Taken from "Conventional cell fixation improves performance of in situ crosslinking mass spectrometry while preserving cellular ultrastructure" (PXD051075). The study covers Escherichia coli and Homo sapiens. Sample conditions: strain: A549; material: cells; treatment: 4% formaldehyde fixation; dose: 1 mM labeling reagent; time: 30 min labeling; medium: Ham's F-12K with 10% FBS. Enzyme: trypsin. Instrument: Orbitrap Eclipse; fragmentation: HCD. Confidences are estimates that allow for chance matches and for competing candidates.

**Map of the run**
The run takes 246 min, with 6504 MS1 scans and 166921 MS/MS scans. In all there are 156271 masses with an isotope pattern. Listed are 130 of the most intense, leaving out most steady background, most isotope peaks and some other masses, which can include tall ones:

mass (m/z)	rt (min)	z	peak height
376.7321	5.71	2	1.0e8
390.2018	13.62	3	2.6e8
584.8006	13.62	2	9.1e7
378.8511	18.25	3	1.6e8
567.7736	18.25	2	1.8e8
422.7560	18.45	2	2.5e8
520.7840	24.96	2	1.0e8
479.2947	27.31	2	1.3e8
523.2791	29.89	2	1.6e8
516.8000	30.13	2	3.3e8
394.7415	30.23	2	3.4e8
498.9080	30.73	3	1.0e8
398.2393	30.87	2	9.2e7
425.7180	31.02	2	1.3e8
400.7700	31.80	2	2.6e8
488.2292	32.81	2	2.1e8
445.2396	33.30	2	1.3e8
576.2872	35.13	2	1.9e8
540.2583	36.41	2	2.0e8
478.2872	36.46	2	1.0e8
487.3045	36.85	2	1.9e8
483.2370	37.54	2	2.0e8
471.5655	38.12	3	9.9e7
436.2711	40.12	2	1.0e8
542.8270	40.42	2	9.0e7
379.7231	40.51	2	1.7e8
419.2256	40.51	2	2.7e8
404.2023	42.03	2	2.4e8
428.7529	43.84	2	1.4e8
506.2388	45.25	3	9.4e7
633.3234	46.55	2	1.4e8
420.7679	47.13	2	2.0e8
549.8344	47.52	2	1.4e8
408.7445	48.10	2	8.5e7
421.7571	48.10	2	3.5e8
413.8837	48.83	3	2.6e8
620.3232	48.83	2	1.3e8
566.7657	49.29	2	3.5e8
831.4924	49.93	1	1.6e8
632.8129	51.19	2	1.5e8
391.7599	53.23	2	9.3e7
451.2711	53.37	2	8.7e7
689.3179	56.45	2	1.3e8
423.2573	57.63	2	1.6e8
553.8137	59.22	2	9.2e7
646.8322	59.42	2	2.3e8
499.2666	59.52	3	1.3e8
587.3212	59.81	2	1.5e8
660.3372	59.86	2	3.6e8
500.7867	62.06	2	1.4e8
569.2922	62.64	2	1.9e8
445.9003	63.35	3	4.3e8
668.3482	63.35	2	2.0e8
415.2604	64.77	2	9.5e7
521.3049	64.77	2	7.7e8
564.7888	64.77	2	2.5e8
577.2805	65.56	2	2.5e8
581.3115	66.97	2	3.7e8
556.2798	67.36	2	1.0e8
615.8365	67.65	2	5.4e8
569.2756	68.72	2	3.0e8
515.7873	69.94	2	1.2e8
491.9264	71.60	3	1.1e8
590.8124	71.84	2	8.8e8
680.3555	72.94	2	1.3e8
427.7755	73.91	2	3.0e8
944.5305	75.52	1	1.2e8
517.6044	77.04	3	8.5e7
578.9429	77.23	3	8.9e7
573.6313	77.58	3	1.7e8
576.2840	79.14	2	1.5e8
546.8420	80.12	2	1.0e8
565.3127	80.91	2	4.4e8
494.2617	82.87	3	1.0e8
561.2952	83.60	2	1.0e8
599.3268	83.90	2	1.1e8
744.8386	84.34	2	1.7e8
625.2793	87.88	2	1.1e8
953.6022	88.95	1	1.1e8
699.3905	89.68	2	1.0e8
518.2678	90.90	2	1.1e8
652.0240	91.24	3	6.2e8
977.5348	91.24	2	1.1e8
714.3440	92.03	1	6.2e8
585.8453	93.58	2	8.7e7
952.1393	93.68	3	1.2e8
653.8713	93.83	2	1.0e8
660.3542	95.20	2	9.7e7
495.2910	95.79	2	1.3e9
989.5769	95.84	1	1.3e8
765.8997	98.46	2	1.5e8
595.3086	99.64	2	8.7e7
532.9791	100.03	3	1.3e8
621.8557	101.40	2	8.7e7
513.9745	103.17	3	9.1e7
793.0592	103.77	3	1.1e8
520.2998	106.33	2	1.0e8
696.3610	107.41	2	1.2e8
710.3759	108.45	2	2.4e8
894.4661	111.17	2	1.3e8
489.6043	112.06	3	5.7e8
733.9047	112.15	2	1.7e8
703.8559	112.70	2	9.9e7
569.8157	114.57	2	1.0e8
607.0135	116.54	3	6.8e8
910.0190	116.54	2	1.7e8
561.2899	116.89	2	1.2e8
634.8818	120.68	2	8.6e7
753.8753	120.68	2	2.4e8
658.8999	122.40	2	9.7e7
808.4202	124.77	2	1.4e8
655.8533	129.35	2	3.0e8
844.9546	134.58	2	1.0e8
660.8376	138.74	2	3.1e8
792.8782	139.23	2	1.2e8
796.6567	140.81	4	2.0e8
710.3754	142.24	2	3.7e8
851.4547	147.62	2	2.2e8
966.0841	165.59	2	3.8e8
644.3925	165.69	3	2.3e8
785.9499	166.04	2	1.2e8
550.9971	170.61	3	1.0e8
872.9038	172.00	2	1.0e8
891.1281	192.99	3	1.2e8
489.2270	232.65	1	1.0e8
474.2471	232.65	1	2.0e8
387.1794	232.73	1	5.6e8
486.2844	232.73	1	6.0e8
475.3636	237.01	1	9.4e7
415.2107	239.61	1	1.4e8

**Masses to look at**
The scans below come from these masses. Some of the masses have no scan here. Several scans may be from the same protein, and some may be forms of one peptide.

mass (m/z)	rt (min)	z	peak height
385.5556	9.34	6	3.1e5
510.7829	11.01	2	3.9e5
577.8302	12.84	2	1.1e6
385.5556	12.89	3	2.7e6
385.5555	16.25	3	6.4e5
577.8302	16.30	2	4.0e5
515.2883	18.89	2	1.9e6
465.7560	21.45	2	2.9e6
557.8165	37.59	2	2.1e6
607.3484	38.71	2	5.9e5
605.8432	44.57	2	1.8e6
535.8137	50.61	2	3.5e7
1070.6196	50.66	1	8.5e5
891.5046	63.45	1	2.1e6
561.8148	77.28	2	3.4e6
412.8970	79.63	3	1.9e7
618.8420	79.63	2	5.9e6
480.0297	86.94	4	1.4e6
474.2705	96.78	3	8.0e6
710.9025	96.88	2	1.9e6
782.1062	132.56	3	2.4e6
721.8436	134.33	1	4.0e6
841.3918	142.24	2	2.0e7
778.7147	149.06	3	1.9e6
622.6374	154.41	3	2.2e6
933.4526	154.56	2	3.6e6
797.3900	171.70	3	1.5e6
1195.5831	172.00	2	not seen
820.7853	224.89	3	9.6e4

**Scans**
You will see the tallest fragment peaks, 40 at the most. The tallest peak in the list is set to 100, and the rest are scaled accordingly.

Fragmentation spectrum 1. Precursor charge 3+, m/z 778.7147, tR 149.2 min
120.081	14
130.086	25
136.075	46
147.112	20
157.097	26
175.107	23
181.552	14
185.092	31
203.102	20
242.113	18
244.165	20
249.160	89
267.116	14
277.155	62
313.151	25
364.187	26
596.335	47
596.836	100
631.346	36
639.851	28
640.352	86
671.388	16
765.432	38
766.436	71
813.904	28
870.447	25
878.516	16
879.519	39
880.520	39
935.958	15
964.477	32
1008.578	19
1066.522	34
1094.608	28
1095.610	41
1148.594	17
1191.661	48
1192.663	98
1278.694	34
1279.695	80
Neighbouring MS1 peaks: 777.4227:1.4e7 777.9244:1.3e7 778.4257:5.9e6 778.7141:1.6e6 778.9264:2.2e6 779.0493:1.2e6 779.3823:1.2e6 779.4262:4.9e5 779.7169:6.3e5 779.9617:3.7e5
Shortlist:
- TTGFGMIYDSLDYAKK(+56.03)NEPK (prob. 20%)
- TTGFGMIYDSLDYAK(+56.03)KNEPK (prob. 20%)
Annotated peaks (best match): 120.081: imm F, 130.086: y1-NH3, 136.075: imm Y, 147.112: y1, 175.107: a2, 185.092: b2-H2O, 203.102: b2, 242.113: b3-H2O, 244.165: y2, 631.346: y10++, 813.904: y13++, 870.447: y14++, 935.958: y15++, 964.477: y16++, 1066.522: y18++, 1148.594: y9

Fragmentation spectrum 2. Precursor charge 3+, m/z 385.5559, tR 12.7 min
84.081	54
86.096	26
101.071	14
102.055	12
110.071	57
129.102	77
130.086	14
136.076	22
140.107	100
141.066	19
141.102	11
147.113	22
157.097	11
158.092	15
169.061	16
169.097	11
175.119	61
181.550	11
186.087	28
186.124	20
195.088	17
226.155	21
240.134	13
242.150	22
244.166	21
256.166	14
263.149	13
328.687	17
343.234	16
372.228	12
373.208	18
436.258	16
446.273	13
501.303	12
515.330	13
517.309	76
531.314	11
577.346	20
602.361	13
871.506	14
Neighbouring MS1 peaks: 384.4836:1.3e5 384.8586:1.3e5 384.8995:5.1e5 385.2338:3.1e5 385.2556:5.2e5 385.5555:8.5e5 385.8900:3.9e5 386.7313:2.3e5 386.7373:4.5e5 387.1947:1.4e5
Shortlist:
- ANVGAGK(+56.03)KPKE (prob. 35%)
Annotated peaks: 84.081: imm K-NH3, 102.055: imm E, 158.092: a2, 169.061: b2-NH3, 186.087: b2, 242.150: y4-H2O++, 373.208: y3, 501.303: y4

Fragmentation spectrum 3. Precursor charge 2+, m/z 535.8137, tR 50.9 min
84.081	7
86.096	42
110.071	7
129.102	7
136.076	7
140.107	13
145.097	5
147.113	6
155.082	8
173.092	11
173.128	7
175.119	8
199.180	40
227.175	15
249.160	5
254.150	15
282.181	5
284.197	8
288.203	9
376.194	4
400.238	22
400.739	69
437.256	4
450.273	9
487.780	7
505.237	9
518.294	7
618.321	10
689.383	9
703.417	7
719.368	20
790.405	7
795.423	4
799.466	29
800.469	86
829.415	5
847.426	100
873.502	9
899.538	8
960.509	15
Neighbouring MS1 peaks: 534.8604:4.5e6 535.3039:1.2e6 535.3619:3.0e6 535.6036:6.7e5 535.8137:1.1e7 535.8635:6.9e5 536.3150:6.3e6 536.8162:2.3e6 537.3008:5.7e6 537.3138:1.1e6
Shortlist:
- ATVPK(+56.03)TEIR (prob. 90%)
Annotated peaks: 86.096: imm L/I, 145.097: a2, 155.082: b2-H2O, 173.092: b2, 175.119: y1, 254.150: b3-H2O, 288.203: y2, 400.238: y6++, 518.294: y4, 799.466: y6

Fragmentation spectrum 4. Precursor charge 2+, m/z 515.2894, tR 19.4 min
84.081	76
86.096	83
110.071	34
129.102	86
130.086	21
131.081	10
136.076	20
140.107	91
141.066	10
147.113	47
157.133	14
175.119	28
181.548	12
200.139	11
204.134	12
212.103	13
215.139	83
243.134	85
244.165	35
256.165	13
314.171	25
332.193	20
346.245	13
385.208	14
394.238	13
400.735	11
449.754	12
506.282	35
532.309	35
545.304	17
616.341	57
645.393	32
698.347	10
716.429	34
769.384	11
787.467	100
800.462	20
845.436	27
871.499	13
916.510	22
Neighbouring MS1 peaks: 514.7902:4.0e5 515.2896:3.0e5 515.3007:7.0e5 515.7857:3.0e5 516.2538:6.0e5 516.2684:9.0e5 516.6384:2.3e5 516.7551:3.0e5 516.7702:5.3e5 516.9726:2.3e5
Shortlist:
- GTAK(+56.03)ANVGAGK (prob. 90%)
Annotated peaks: 84.081: imm K-NH3, 129.102: y1-H2O, 130.086: y1-NH3, 131.081: a2, 141.066: b2-H2O, 147.113: y1, 204.134: y2, 212.103: b3-H2O, 332.193: y4, 400.735: y8++, 506.282: prec-H2O++, 545.304: y6, 616.341: y7, 800.462: y8, 871.499: y9

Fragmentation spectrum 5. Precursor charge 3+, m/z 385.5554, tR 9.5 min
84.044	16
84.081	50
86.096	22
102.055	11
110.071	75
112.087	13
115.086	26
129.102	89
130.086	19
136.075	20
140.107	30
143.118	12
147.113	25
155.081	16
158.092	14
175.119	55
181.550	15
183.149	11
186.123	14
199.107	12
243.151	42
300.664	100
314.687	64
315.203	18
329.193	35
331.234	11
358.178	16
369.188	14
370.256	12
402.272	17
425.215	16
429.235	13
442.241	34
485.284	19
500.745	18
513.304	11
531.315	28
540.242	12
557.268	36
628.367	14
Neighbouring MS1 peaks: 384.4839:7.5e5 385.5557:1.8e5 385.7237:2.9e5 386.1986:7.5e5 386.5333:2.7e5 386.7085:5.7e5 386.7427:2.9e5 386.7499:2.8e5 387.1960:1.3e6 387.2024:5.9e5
Shortlist:
- TPETLVPTAPK at M+1 (prob. 30%)
- ANVGAGKKPK(+56.03)E (prob. 25%)
Annotated peaks (best match): 84.044: imm E-H2O, 84.081: imm K-NH3, 86.096: imm L/I, 102.055: imm E, 129.102: y1-H2O, 130.086: y1-NH3, 147.113: y1, 199.107: b2, 315.203: y3, 513.304: y5

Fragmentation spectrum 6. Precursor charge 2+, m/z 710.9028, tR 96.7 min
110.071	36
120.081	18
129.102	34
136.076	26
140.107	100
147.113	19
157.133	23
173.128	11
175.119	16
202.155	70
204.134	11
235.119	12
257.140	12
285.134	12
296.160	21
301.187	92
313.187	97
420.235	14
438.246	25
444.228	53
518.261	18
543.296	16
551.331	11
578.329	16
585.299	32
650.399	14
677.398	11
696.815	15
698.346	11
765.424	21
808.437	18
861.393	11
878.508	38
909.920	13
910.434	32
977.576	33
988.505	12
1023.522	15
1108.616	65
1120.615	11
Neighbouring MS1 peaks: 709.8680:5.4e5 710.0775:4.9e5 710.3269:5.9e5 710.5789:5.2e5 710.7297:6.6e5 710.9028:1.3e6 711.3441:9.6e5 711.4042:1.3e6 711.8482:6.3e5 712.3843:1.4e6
Shortlist:
- K(+56.03)QMVIDVLHPGK (prob. 90%)
Annotated peaks: 110.071: imm H, 129.102: y1-H2O, 147.113: y1, 157.133: a1, 204.134: y2, 235.119: int HP, 296.160: b2-NH3, 301.187: y3, 313.187: b2, 420.235: y4-H2O, 438.246: y4, 444.228: b3, 543.296: b4, 551.331: y5, 650.399: y6, 765.424: y7, 878.508: y8, 977.576: y9, 1108.616: y10, 1120.615: b9

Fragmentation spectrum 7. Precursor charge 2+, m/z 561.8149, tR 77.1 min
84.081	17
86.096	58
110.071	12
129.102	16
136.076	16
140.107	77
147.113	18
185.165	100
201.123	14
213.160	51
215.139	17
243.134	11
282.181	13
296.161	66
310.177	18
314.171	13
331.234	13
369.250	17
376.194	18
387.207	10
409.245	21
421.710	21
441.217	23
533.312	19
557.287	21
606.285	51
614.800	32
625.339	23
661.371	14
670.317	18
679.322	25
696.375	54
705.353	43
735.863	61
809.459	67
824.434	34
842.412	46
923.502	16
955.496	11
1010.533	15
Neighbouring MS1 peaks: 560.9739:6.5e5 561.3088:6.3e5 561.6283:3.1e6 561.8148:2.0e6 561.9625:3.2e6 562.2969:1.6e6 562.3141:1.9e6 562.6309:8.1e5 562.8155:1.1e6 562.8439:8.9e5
Shortlist:
- EK(+56.03)LAK(+56.03)MYK (prob. 90%)
Annotated peaks: 84.081: imm K-NH3, 86.096: imm L/I, 129.102: y1-H2O, 136.076: imm Y, 147.113: y1, 296.161: b2-H2O, 310.177: y2, 314.171: b2, 369.250: int K(+56.03)LA, 387.207: int AK(+56.03)M, 409.245: b3-H2O, 441.217: y3, 625.339: y4, 696.375: y5, 809.459: y6

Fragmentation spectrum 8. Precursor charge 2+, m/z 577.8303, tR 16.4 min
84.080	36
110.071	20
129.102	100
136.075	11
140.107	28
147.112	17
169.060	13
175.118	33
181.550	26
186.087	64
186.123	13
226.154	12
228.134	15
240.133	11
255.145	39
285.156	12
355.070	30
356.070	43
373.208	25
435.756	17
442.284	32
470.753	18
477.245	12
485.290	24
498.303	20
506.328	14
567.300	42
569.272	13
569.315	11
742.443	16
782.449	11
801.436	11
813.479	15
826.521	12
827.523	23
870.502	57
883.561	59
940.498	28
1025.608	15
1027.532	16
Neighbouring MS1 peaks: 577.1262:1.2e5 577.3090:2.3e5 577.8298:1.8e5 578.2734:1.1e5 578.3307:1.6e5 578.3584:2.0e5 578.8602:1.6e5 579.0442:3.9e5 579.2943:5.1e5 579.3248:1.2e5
Shortlist:
- ANVGAGKK(+56.03)PKE (prob. 50%)
- ANVGAGK(+56.03)KPKE (prob. 40%)
Annotated peaks (best match): 84.080: imm K-NH3, 169.060: b2-NH3, 186.087: b2, 228.134: int VGA, 285.156: b3, 373.208: y3, 435.756: y8++, 485.290: y9++, 569.315: prec-NH3++, 742.443: y6, 782.449: b8, 813.479: y7, 870.502: y8

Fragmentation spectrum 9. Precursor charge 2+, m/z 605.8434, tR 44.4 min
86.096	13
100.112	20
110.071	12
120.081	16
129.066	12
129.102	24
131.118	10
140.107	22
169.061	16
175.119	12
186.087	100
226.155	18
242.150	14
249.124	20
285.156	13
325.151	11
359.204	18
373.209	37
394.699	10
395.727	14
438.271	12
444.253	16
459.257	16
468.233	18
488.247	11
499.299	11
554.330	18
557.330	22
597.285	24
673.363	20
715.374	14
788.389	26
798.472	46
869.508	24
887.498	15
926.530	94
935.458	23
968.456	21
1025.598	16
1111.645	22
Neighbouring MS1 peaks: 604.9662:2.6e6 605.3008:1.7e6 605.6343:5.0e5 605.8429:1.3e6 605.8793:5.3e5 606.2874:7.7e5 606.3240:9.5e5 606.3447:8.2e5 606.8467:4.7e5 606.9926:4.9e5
Shortlist:
- ANVGAGK(+56.03)K(+56.03)PKE (prob. 90%)
Annotated peaks: 129.066: int GA, 169.061: b2-NH3, 186.087: b2, 226.155: int PK, 242.150: int GK(+56.03), 285.156: b3, 325.151: b4-NH3, 373.209: y3, 557.330: y4, 798.472: y6, 869.508: y7, 926.530: y8, 1025.598: y9

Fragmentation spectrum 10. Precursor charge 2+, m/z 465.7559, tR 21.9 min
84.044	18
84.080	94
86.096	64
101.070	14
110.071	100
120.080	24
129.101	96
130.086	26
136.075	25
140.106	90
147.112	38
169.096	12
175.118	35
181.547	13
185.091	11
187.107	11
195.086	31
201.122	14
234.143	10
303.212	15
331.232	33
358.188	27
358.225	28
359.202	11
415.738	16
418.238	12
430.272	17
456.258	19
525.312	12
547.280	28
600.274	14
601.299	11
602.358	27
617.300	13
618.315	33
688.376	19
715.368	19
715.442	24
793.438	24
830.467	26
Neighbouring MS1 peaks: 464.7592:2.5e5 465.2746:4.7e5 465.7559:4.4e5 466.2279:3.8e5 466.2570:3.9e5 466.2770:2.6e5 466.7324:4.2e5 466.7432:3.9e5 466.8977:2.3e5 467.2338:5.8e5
Shortlist:
- HGLYEK(+56.03)K (prob. 90%)
Annotated peaks: 84.044: imm E-H2O, 84.080: imm K-NH3, 86.096: imm L/I, 110.071: imm H, 129.101: y1-H2O, 130.086: y1-NH3, 136.075: imm Y, 147.112: y1, 195.086: b2, 331.232: y2, 600.274: b5, 793.438: y6

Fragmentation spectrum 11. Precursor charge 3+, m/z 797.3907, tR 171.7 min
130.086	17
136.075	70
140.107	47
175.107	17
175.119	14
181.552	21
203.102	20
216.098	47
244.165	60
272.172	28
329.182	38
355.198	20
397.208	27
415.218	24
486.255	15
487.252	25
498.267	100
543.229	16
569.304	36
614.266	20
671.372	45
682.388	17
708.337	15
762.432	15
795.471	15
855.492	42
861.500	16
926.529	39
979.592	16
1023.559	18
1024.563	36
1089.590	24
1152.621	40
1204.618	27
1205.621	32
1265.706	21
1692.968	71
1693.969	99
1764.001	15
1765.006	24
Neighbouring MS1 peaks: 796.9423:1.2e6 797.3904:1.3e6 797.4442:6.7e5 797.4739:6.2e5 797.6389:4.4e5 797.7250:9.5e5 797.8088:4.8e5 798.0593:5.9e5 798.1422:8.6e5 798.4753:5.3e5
Shortlist:
- TTGFGMIYDSLDYAK(+56.03)K(+56.03)NEPK (prob. 40%)
Annotated peaks: 130.086: y1-NH3, 136.075: imm Y, 175.107: a2, 203.102: b2, 244.165: y2, 355.198: y3-H2O, 487.252: y4, 671.372: y5, 708.337: b7, 855.492: y6, 926.529: y7, 1089.590: y8, 1204.618: y9, 1205.621: y9 M+1

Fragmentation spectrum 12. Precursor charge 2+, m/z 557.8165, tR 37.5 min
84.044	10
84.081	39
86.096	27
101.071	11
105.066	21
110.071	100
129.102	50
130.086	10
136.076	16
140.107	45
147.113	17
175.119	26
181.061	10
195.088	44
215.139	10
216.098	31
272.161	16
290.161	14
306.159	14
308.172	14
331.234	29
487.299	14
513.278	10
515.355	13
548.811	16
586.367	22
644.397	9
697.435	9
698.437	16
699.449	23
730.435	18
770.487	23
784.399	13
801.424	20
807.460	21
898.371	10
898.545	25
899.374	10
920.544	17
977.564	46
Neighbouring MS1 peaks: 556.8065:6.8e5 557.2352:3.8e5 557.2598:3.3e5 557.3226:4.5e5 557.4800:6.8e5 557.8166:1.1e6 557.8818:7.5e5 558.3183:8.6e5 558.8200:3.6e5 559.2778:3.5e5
Against scan 10, the neutral mass is about 184.12 Da heavier. Shared peaks include that scan's b2, y1 and y2. Shifted by that mass: scan 10's b5 to 784.399 (b6 here), y6 to 977.564 (y7 here).
Shortlist:
- HGLYEK(+56.03)K(+56.03)K (prob. 90%)
Annotated peaks: 84.044: imm E-H2O, 84.081: imm K-NH3, 86.096: imm L/I, 110.071: imm H, 129.102: y1-H2O, 130.086: y1-NH3, 136.076: imm Y, 147.113: y1, 195.088: b2, 290.161: b3-H2O, 308.172: b3, 331.234: y2, 515.355: y3, 548.811: prec-H2O++, 644.397: y4, 784.399: b6, 807.460: y5, 920.544: y6, 977.564: y7

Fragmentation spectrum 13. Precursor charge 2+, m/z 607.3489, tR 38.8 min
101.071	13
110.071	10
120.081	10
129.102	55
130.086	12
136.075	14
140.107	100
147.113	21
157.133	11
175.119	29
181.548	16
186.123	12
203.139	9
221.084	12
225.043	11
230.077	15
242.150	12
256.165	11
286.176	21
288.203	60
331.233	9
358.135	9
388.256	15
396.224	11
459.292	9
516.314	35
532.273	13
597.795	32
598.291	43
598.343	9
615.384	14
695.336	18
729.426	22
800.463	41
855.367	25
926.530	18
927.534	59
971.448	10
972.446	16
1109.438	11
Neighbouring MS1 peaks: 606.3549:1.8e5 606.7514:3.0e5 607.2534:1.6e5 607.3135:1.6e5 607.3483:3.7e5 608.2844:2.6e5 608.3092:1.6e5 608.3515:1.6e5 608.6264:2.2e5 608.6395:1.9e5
Compared with scan 4, this peptide measures about 184.12 Da heavier. Recurring here: that scan's y1. Shifted by that mass: scan 4's y2 to 388.256 (y3 here), y4 to 516.314 (y5 here), y6 to 729.426 (y7 here), y7 to 800.463 (y8 here).
Shortlist:
- GTAK(+56.03)ANVGAGK(+56.03)K (prob. 90%)
Annotated peaks: 129.102: y1-H2O, 130.086: y1-NH3, 147.113: y1, 331.233: y2, 388.256: y3, 396.224: b4-H2O, 459.292: y4, 516.314: y5, 598.343: prec-H2O++, 615.384: y6, 729.426: y7, 800.463: y8

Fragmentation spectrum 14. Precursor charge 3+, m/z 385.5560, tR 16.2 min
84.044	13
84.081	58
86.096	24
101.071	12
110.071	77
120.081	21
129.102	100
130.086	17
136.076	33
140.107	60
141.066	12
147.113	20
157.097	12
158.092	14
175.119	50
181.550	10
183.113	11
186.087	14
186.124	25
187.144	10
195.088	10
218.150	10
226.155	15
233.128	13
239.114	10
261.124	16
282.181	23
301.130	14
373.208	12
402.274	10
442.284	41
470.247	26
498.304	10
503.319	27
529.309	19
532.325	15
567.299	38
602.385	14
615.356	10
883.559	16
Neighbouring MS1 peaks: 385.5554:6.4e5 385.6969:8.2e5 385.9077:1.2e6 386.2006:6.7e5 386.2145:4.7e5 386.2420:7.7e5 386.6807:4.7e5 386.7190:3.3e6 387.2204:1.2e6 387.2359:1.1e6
Shortlist: no confident match

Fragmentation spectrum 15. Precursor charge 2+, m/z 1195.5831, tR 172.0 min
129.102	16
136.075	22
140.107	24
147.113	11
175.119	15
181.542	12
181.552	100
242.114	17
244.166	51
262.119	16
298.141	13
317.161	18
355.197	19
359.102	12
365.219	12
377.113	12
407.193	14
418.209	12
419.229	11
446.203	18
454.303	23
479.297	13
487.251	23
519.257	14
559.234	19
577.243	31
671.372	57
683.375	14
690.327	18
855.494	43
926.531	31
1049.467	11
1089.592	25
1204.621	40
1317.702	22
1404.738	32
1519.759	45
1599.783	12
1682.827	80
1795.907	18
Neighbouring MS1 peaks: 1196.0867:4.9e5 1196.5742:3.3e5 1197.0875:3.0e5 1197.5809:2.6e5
Shortlist:
- TTGFGMIYDSLDYAK(+56.03)K(+56.03)NEPK (prob. 90%)
Annotated peaks: 129.102: y1-H2O, 136.075: imm Y, 147.113: y1, 242.114: b3-H2O, 244.166: y2, 262.119: int GFG, 355.197: y3-H2O, 407.193: b4, 419.229: int YAK(+56.03), 446.203: b5-H2O, 487.251: y4, 577.243: b6-H2O, 671.372: y5, 690.327: b7-H2O, 855.494: y6, 926.531: y7, 1089.592: y8, 1204.621: y9, 1317.702: y10, 1404.738: y11, 1519.759: y12, 1682.827: y13, 1795.907: y14

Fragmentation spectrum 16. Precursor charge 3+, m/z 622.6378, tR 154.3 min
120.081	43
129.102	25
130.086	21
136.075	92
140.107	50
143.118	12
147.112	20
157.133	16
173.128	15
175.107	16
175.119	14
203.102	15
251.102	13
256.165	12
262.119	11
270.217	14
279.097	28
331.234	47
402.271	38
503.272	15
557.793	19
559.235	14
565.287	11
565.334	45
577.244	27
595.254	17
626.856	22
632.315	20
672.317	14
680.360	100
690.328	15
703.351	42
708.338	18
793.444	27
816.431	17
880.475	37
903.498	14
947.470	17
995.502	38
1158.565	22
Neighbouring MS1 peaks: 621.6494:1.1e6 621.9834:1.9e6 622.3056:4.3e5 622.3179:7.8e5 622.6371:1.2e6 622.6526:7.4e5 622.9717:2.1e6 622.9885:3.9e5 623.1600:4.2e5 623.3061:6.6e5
Against scan 15, this peptide measures about 524.26 Da lighter. Shared peaks include that scan's y1. Moved by the same mass: scan 15's y6 to 331.234 (y2 here), y7 to 402.271 (y3 here), y8 to 565.334 (y4 here), y9 to 680.360 (y5 here), y10 to 793.444 (y6 here).
Shortlist:
- TTGFGMIYDSLDYAK(+56.03)K (prob. 90%)
Annotated peaks: 120.081: imm F, 129.102: y1-H2O, 130.086: y1-NH3, 136.075: imm Y, 147.112: y1, 175.107: a2, 203.102: b2, 251.102: int YD-CO, 256.165: int AK(+56.03), 262.119: int GFG, 279.097: int YD, 331.234: y2, 402.271: y3, 565.334: y4, 577.244: b6-H2O, 595.254: b6, 680.360: y5, 690.328: b7-H2O, 708.338: b7, 793.444: y6, 880.475: y7, 995.502: y8, 1158.565: y9

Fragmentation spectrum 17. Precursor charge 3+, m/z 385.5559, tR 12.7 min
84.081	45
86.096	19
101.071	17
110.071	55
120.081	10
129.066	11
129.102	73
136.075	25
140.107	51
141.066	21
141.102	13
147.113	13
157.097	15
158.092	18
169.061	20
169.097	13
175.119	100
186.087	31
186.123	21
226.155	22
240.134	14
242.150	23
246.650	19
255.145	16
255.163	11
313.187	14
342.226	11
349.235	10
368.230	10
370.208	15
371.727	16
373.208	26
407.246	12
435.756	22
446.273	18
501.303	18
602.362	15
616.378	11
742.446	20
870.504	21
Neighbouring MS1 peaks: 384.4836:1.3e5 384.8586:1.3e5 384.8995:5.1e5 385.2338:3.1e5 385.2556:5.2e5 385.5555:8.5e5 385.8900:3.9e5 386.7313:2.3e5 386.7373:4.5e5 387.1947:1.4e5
Compared with scan 9, this peptide measures about 56.03 Da lighter. Recurring here: that scan's b2 and y3. Moved by the same mass: scan 9's y4 to 501.303, y6 to 742.446, y8 to 870.504.
Shortlist:
- ANVGAGK(+56.03)KPKE (prob. 85%)
Annotated peaks: 84.081: imm K-NH3, 158.092: a2, 169.061: b2-NH3, 186.087: b2, 242.150: y4-H2O++, 313.187: int AGK(+56.03), 370.208: int GAGK(+56.03), 371.727: y6++, 373.208: y3, 407.246: y7++, 435.756: y8++, 501.303: y4, 742.446: y6, 870.504: y8

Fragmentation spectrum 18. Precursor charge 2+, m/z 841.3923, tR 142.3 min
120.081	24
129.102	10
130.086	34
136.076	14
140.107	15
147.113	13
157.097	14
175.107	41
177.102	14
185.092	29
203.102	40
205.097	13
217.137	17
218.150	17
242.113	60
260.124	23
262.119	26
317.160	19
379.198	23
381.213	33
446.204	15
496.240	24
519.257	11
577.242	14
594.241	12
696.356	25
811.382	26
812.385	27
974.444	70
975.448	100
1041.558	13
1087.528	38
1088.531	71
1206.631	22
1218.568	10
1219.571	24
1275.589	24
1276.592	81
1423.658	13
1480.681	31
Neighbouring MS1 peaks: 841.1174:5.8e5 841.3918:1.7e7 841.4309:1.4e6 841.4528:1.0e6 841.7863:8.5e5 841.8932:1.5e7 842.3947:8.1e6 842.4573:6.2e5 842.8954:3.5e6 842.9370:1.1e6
Compared with scan 16, the neutral mass is about 184.12 Da lighter. Shared peaks include scan 16's b2 and y1. Shifted by that mass: that scan's y3 to 218.150 (y2 here), y4 to 381.213 (y3 here), y5 to 496.240 (y4 here), y7 to 696.356 (y6 here), y8 to 811.382 (y7 here).
Shortlist:
- TTGFGMIYDSLDYAK (prob. 99%)
Annotated peaks: 120.081: imm F, 129.102: y1-H2O, 130.086: y1-NH3, 136.076: imm Y, 147.113: y1, 175.107: a2, 177.102: int GF-CO, 185.092: b2-H2O, 203.102: b2, 205.097: int GF, 218.150: y2, 242.113: b3-H2O, 260.124: b3, 262.119: int GFG, 381.213: y3, 446.204: b5-H2O, 496.240: y4, 577.242: b6-H2O, 696.356: y6, 811.382: y7, 812.385: y7 M+1, 974.444: y8, 1087.528: y9, 1218.568: y10, 1275.589: y11

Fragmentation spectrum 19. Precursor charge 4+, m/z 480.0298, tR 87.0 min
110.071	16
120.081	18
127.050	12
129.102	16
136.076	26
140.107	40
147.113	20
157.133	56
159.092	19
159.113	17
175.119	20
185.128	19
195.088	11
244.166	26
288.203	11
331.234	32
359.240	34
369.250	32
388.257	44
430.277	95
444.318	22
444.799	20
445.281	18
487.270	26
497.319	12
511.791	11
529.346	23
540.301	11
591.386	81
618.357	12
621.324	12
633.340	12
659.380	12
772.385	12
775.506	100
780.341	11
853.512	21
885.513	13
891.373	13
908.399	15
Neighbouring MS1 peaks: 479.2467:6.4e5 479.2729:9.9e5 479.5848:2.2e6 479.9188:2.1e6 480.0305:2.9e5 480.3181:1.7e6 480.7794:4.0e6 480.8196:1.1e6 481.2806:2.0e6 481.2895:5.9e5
Shortlist:
- KQMVIDVLHPGK(+56.03)ATVPK (prob. 35%)
Annotated peaks: 110.071: imm H, 120.081: b2-H2O++, 129.102: y1-H2O, 147.113: y1, 244.166: y2, 487.270: b4, 659.380: y12++, 853.512: y8

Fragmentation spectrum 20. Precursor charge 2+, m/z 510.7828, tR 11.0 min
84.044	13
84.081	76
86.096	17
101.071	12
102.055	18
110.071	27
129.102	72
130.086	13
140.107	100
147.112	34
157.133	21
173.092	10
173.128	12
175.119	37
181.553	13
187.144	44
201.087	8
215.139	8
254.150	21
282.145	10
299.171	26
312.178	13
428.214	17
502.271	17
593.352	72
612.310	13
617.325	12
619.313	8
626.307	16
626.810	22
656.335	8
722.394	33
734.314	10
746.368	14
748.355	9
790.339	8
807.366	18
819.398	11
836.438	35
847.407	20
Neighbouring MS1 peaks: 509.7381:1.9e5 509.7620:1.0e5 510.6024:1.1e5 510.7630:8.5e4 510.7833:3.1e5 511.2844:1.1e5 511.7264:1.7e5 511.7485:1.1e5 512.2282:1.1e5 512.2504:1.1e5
Shortlist:
- K(+56.03)NEPK(+56.03)HR (prob. 85%)
Annotated peaks: 84.044: imm E-H2O, 102.055: imm E, 110.071: imm H, 157.133: a1, 175.119: y1, 282.145: b2-NH3, 299.171: b2, 312.178: y2, 428.214: b3, 502.271: prec-NH3++, 593.352: y4, 722.394: y5, 836.438: y6

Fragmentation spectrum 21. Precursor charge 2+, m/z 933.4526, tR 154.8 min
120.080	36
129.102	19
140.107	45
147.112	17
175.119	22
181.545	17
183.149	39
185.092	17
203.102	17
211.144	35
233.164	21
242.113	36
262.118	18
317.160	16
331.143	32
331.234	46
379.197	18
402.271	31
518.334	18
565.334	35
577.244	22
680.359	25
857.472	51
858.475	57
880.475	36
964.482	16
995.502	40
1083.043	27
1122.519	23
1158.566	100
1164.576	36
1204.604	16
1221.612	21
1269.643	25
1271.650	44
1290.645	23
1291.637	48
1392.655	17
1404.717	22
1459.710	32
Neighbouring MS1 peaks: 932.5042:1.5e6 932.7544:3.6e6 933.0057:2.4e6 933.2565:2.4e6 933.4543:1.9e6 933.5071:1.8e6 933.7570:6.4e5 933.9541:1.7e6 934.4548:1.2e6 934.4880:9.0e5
Same neutral mass as scan 16, in a different charge state. Recurring here: that scan's y1, y2, y3, y4, y5, y7, y8 and y9.
Shortlist:
- TTGFGMIYDSLDYAK(+56.03)K (prob. 90%)
Annotated peaks: 120.080: imm F, 129.102: y1-H2O, 147.112: y1, 185.092: b2-H2O, 203.102: b2, 242.113: b3-H2O, 262.118: int GFG, 331.234: y2, 402.271: y3, 565.334: y4, 577.244: b6-H2O, 680.359: y5, 880.475: y7, 995.502: y8, 1158.566: y9, 1271.650: y10, 1459.710: y12

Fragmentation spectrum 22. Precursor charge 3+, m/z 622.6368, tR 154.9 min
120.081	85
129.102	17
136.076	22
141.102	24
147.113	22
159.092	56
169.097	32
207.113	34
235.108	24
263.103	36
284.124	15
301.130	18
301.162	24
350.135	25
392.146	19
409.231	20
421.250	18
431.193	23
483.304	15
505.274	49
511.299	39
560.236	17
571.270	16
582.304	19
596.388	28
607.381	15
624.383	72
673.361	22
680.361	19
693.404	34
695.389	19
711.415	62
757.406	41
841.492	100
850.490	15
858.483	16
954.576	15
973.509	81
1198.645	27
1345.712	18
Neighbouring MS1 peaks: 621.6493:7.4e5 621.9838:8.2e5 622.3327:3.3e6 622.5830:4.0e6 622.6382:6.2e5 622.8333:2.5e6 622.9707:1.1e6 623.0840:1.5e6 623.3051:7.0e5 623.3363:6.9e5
Shortlist:
- TTGFGMIYDSLDYAK(+56.03)K (prob. 35%)
Annotated peaks: 120.081: imm F, 129.102: y1-H2O, 136.076: imm Y, 147.113: y1, 571.270: y9-NH3++, 680.361: y5

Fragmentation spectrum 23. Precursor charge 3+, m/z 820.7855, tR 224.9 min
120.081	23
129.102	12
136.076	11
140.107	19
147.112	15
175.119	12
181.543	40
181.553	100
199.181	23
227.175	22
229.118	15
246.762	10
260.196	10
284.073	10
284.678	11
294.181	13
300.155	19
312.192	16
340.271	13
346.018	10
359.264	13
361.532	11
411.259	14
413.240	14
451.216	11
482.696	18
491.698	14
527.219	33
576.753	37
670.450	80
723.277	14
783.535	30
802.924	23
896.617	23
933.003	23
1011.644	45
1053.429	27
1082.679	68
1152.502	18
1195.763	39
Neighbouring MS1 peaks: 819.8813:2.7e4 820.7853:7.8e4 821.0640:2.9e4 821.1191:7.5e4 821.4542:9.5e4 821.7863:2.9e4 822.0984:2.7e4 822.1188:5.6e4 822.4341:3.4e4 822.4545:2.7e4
Shortlist:
- FDC(+57.02)NSVSTAAVLLADILPTLVIK (prob. 99%)
Annotated peaks: 120.081: imm F, 129.102: y1-H2O, 147.112: y1, 199.181: int LL-CO, 227.175: int LL, 229.118: int DI, 260.196: y2, 294.181: int LPT-H2O, 300.155: int LAD, 312.192: int LPT, 359.264: y3, 411.259: int PTLV, 413.240: int LLAD, 670.450: y6, 723.277: b6, 783.535: y7, 896.617: y8, 1011.644: y9, 1053.429: b10, 1082.679: y10, 1152.502: b11, 1195.763: y11

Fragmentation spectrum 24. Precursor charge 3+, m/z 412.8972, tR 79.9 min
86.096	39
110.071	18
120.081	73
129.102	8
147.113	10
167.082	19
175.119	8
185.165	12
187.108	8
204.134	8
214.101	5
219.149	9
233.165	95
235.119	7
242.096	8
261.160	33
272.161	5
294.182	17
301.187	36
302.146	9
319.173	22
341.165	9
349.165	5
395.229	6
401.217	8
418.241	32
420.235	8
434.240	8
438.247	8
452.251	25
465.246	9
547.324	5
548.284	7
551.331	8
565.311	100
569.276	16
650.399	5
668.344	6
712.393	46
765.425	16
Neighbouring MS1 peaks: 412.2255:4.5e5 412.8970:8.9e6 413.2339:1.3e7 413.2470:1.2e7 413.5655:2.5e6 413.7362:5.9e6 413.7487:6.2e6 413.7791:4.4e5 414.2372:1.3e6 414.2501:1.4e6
Compared with scan 6, this peptide measures about 184.12 Da lighter. Shared peaks include scan 6's y1, y2, y3, y4, y5, y6 and y7.
Shortlist:
- QMVIDVLHPGK (prob. 99%)
Annotated peaks: 86.096: imm L/I, 110.071: imm H, 129.102: y1-H2O, 147.113: y1, 187.108: y2-NH3, 204.134: y2, 242.096: b2-H2O, 301.187: y3, 341.165: b3-H2O, 420.235: y4-H2O, 438.247: y4, 465.246: int DVLH, 551.331: y5, 569.276: b5-H2O, 650.399: y6, 668.344: b6-H2O, 765.425: y7

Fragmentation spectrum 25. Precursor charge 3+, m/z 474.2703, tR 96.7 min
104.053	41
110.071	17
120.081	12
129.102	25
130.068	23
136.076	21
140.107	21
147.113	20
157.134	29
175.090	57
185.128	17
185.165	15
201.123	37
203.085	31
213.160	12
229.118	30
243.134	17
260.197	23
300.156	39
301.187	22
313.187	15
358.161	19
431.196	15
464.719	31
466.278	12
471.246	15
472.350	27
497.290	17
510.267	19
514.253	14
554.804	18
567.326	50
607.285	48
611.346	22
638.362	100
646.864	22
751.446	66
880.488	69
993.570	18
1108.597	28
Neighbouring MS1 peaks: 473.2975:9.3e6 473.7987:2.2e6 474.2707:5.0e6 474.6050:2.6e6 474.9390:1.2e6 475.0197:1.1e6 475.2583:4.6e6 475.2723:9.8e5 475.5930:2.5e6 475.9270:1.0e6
Shortlist: not identified

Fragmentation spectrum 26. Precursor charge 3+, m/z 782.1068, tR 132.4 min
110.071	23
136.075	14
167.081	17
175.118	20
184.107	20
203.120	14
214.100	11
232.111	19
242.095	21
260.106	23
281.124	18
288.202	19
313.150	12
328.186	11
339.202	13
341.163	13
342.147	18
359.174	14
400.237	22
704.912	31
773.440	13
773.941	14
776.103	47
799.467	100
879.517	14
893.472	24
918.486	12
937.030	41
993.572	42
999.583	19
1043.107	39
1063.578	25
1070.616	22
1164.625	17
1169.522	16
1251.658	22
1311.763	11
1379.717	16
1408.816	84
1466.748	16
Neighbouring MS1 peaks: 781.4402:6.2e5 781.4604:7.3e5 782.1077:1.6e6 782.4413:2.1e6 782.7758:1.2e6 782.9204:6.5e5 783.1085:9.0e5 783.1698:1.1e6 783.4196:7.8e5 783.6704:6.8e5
Against scan 3, this peptide measures about 1273.69 Da heavier. The peaks in common include that scan's y1, y2, y6 and y6++.
Shortlist:
- QMVIDVLHPGK(+56.03)ATVPK(+56.03)TEIR (prob. 85%)
Annotated peaks: 110.071: imm H, 175.118: y1, 232.111: a2, 242.095: b2-H2O, 260.106: b2, 288.202: y2, 328.186: int VID, 339.202: int PGK(+56.03), 341.163: b3-H2O, 342.147: b3-NH3, 359.174: b3, 400.237: y6++, 704.912: y12++, 776.103: prec-H2O+++, 799.467: y6, 879.517: y15++, 918.486: b8-H2O, 937.030: y16++, 993.572: y17++, 999.583: y8, 1043.107: y18++, 1070.616: y9, 1311.763: y11, 1408.816: y12

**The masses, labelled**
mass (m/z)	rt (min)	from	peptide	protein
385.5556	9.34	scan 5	TPETLVPTAPK at M+1 (only a guess)	-
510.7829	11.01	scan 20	K(+56.03)NEPK(+56.03)HR	RPS24
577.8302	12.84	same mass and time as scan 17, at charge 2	ANVGAGK(+56.03)KPKE	RPS24
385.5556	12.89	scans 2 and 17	ANVGAGK(+56.03)KPKE	RPS24
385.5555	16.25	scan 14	unlabelled	-
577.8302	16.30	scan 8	ANVGAGKK(+56.03)PKE (site uncertain)	RPS24
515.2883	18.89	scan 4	GTAK(+56.03)ANVGAGK	RPS24
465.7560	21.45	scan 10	HGLYEK(+56.03)K	RPS24
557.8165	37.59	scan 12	HGLYEK(+56.03)K(+56.03)K	RPS24
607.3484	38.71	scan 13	GTAK(+56.03)ANVGAGK(+56.03)K	RPS24
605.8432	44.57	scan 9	ANVGAGK(+56.03)K(+56.03)PKE	RPS24
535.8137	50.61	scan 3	ATVPK(+56.03)TEIR	RPS24
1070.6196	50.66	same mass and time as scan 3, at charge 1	ATVPK(+56.03)TEIR	RPS24
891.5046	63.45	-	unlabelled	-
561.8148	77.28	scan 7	EK(+56.03)LAK(+56.03)MYK	RPS24
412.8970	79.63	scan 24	QMVIDVLHPGK	RPS24
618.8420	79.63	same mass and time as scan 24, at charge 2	QMVIDVLHPGK	RPS24
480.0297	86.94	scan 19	KQMVIDVLHPGK(+56.03)ATVPK (only a guess)	RPS24, if the peptide is right
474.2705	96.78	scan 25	unlabelled	-
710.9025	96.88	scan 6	K(+56.03)QMVIDVLHPGK	RPS24
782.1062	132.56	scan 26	QMVIDVLHPGK(+56.03)ATVPK(+56.03)TEIR	RPS24
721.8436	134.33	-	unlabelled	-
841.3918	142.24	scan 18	TTGFGMIYDSLDYAK	RPS24
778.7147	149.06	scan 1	TTGFGMIYDSLDYAKK(+56.03)NEPK (only a guess)	RPS24, if the peptide is right
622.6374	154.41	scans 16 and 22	TTGFGMIYDSLDYAK(+56.03)K	RPS24
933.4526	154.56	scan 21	TTGFGMIYDSLDYAK(+56.03)K	RPS24
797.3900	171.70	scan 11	TTGFGMIYDSLDYAK(+56.03)K(+56.03)NEPK (only a guess)	RPS24, if the peptide is right
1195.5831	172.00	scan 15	TTGFGMIYDSLDYAK(+56.03)K(+56.03)NEPK	RPS24
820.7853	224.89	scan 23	FDC(+57.02)NSVSTAAVLLADILPTLVIK	CLN3

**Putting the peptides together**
- Scans 3, 4, 6, 7, 8, 9, 10, 12, 13, 15, 16, 17, 18, 20, 21, 24 and 26: 14 peptides of Small ribosomal subunit protein eS24 (RPS24, P62847). These scans cover residues 21-49, 69-90, 94-101 and 119-133 of its 133 residues. Scans 1, 2, 11, 19 and 22 may belong here too.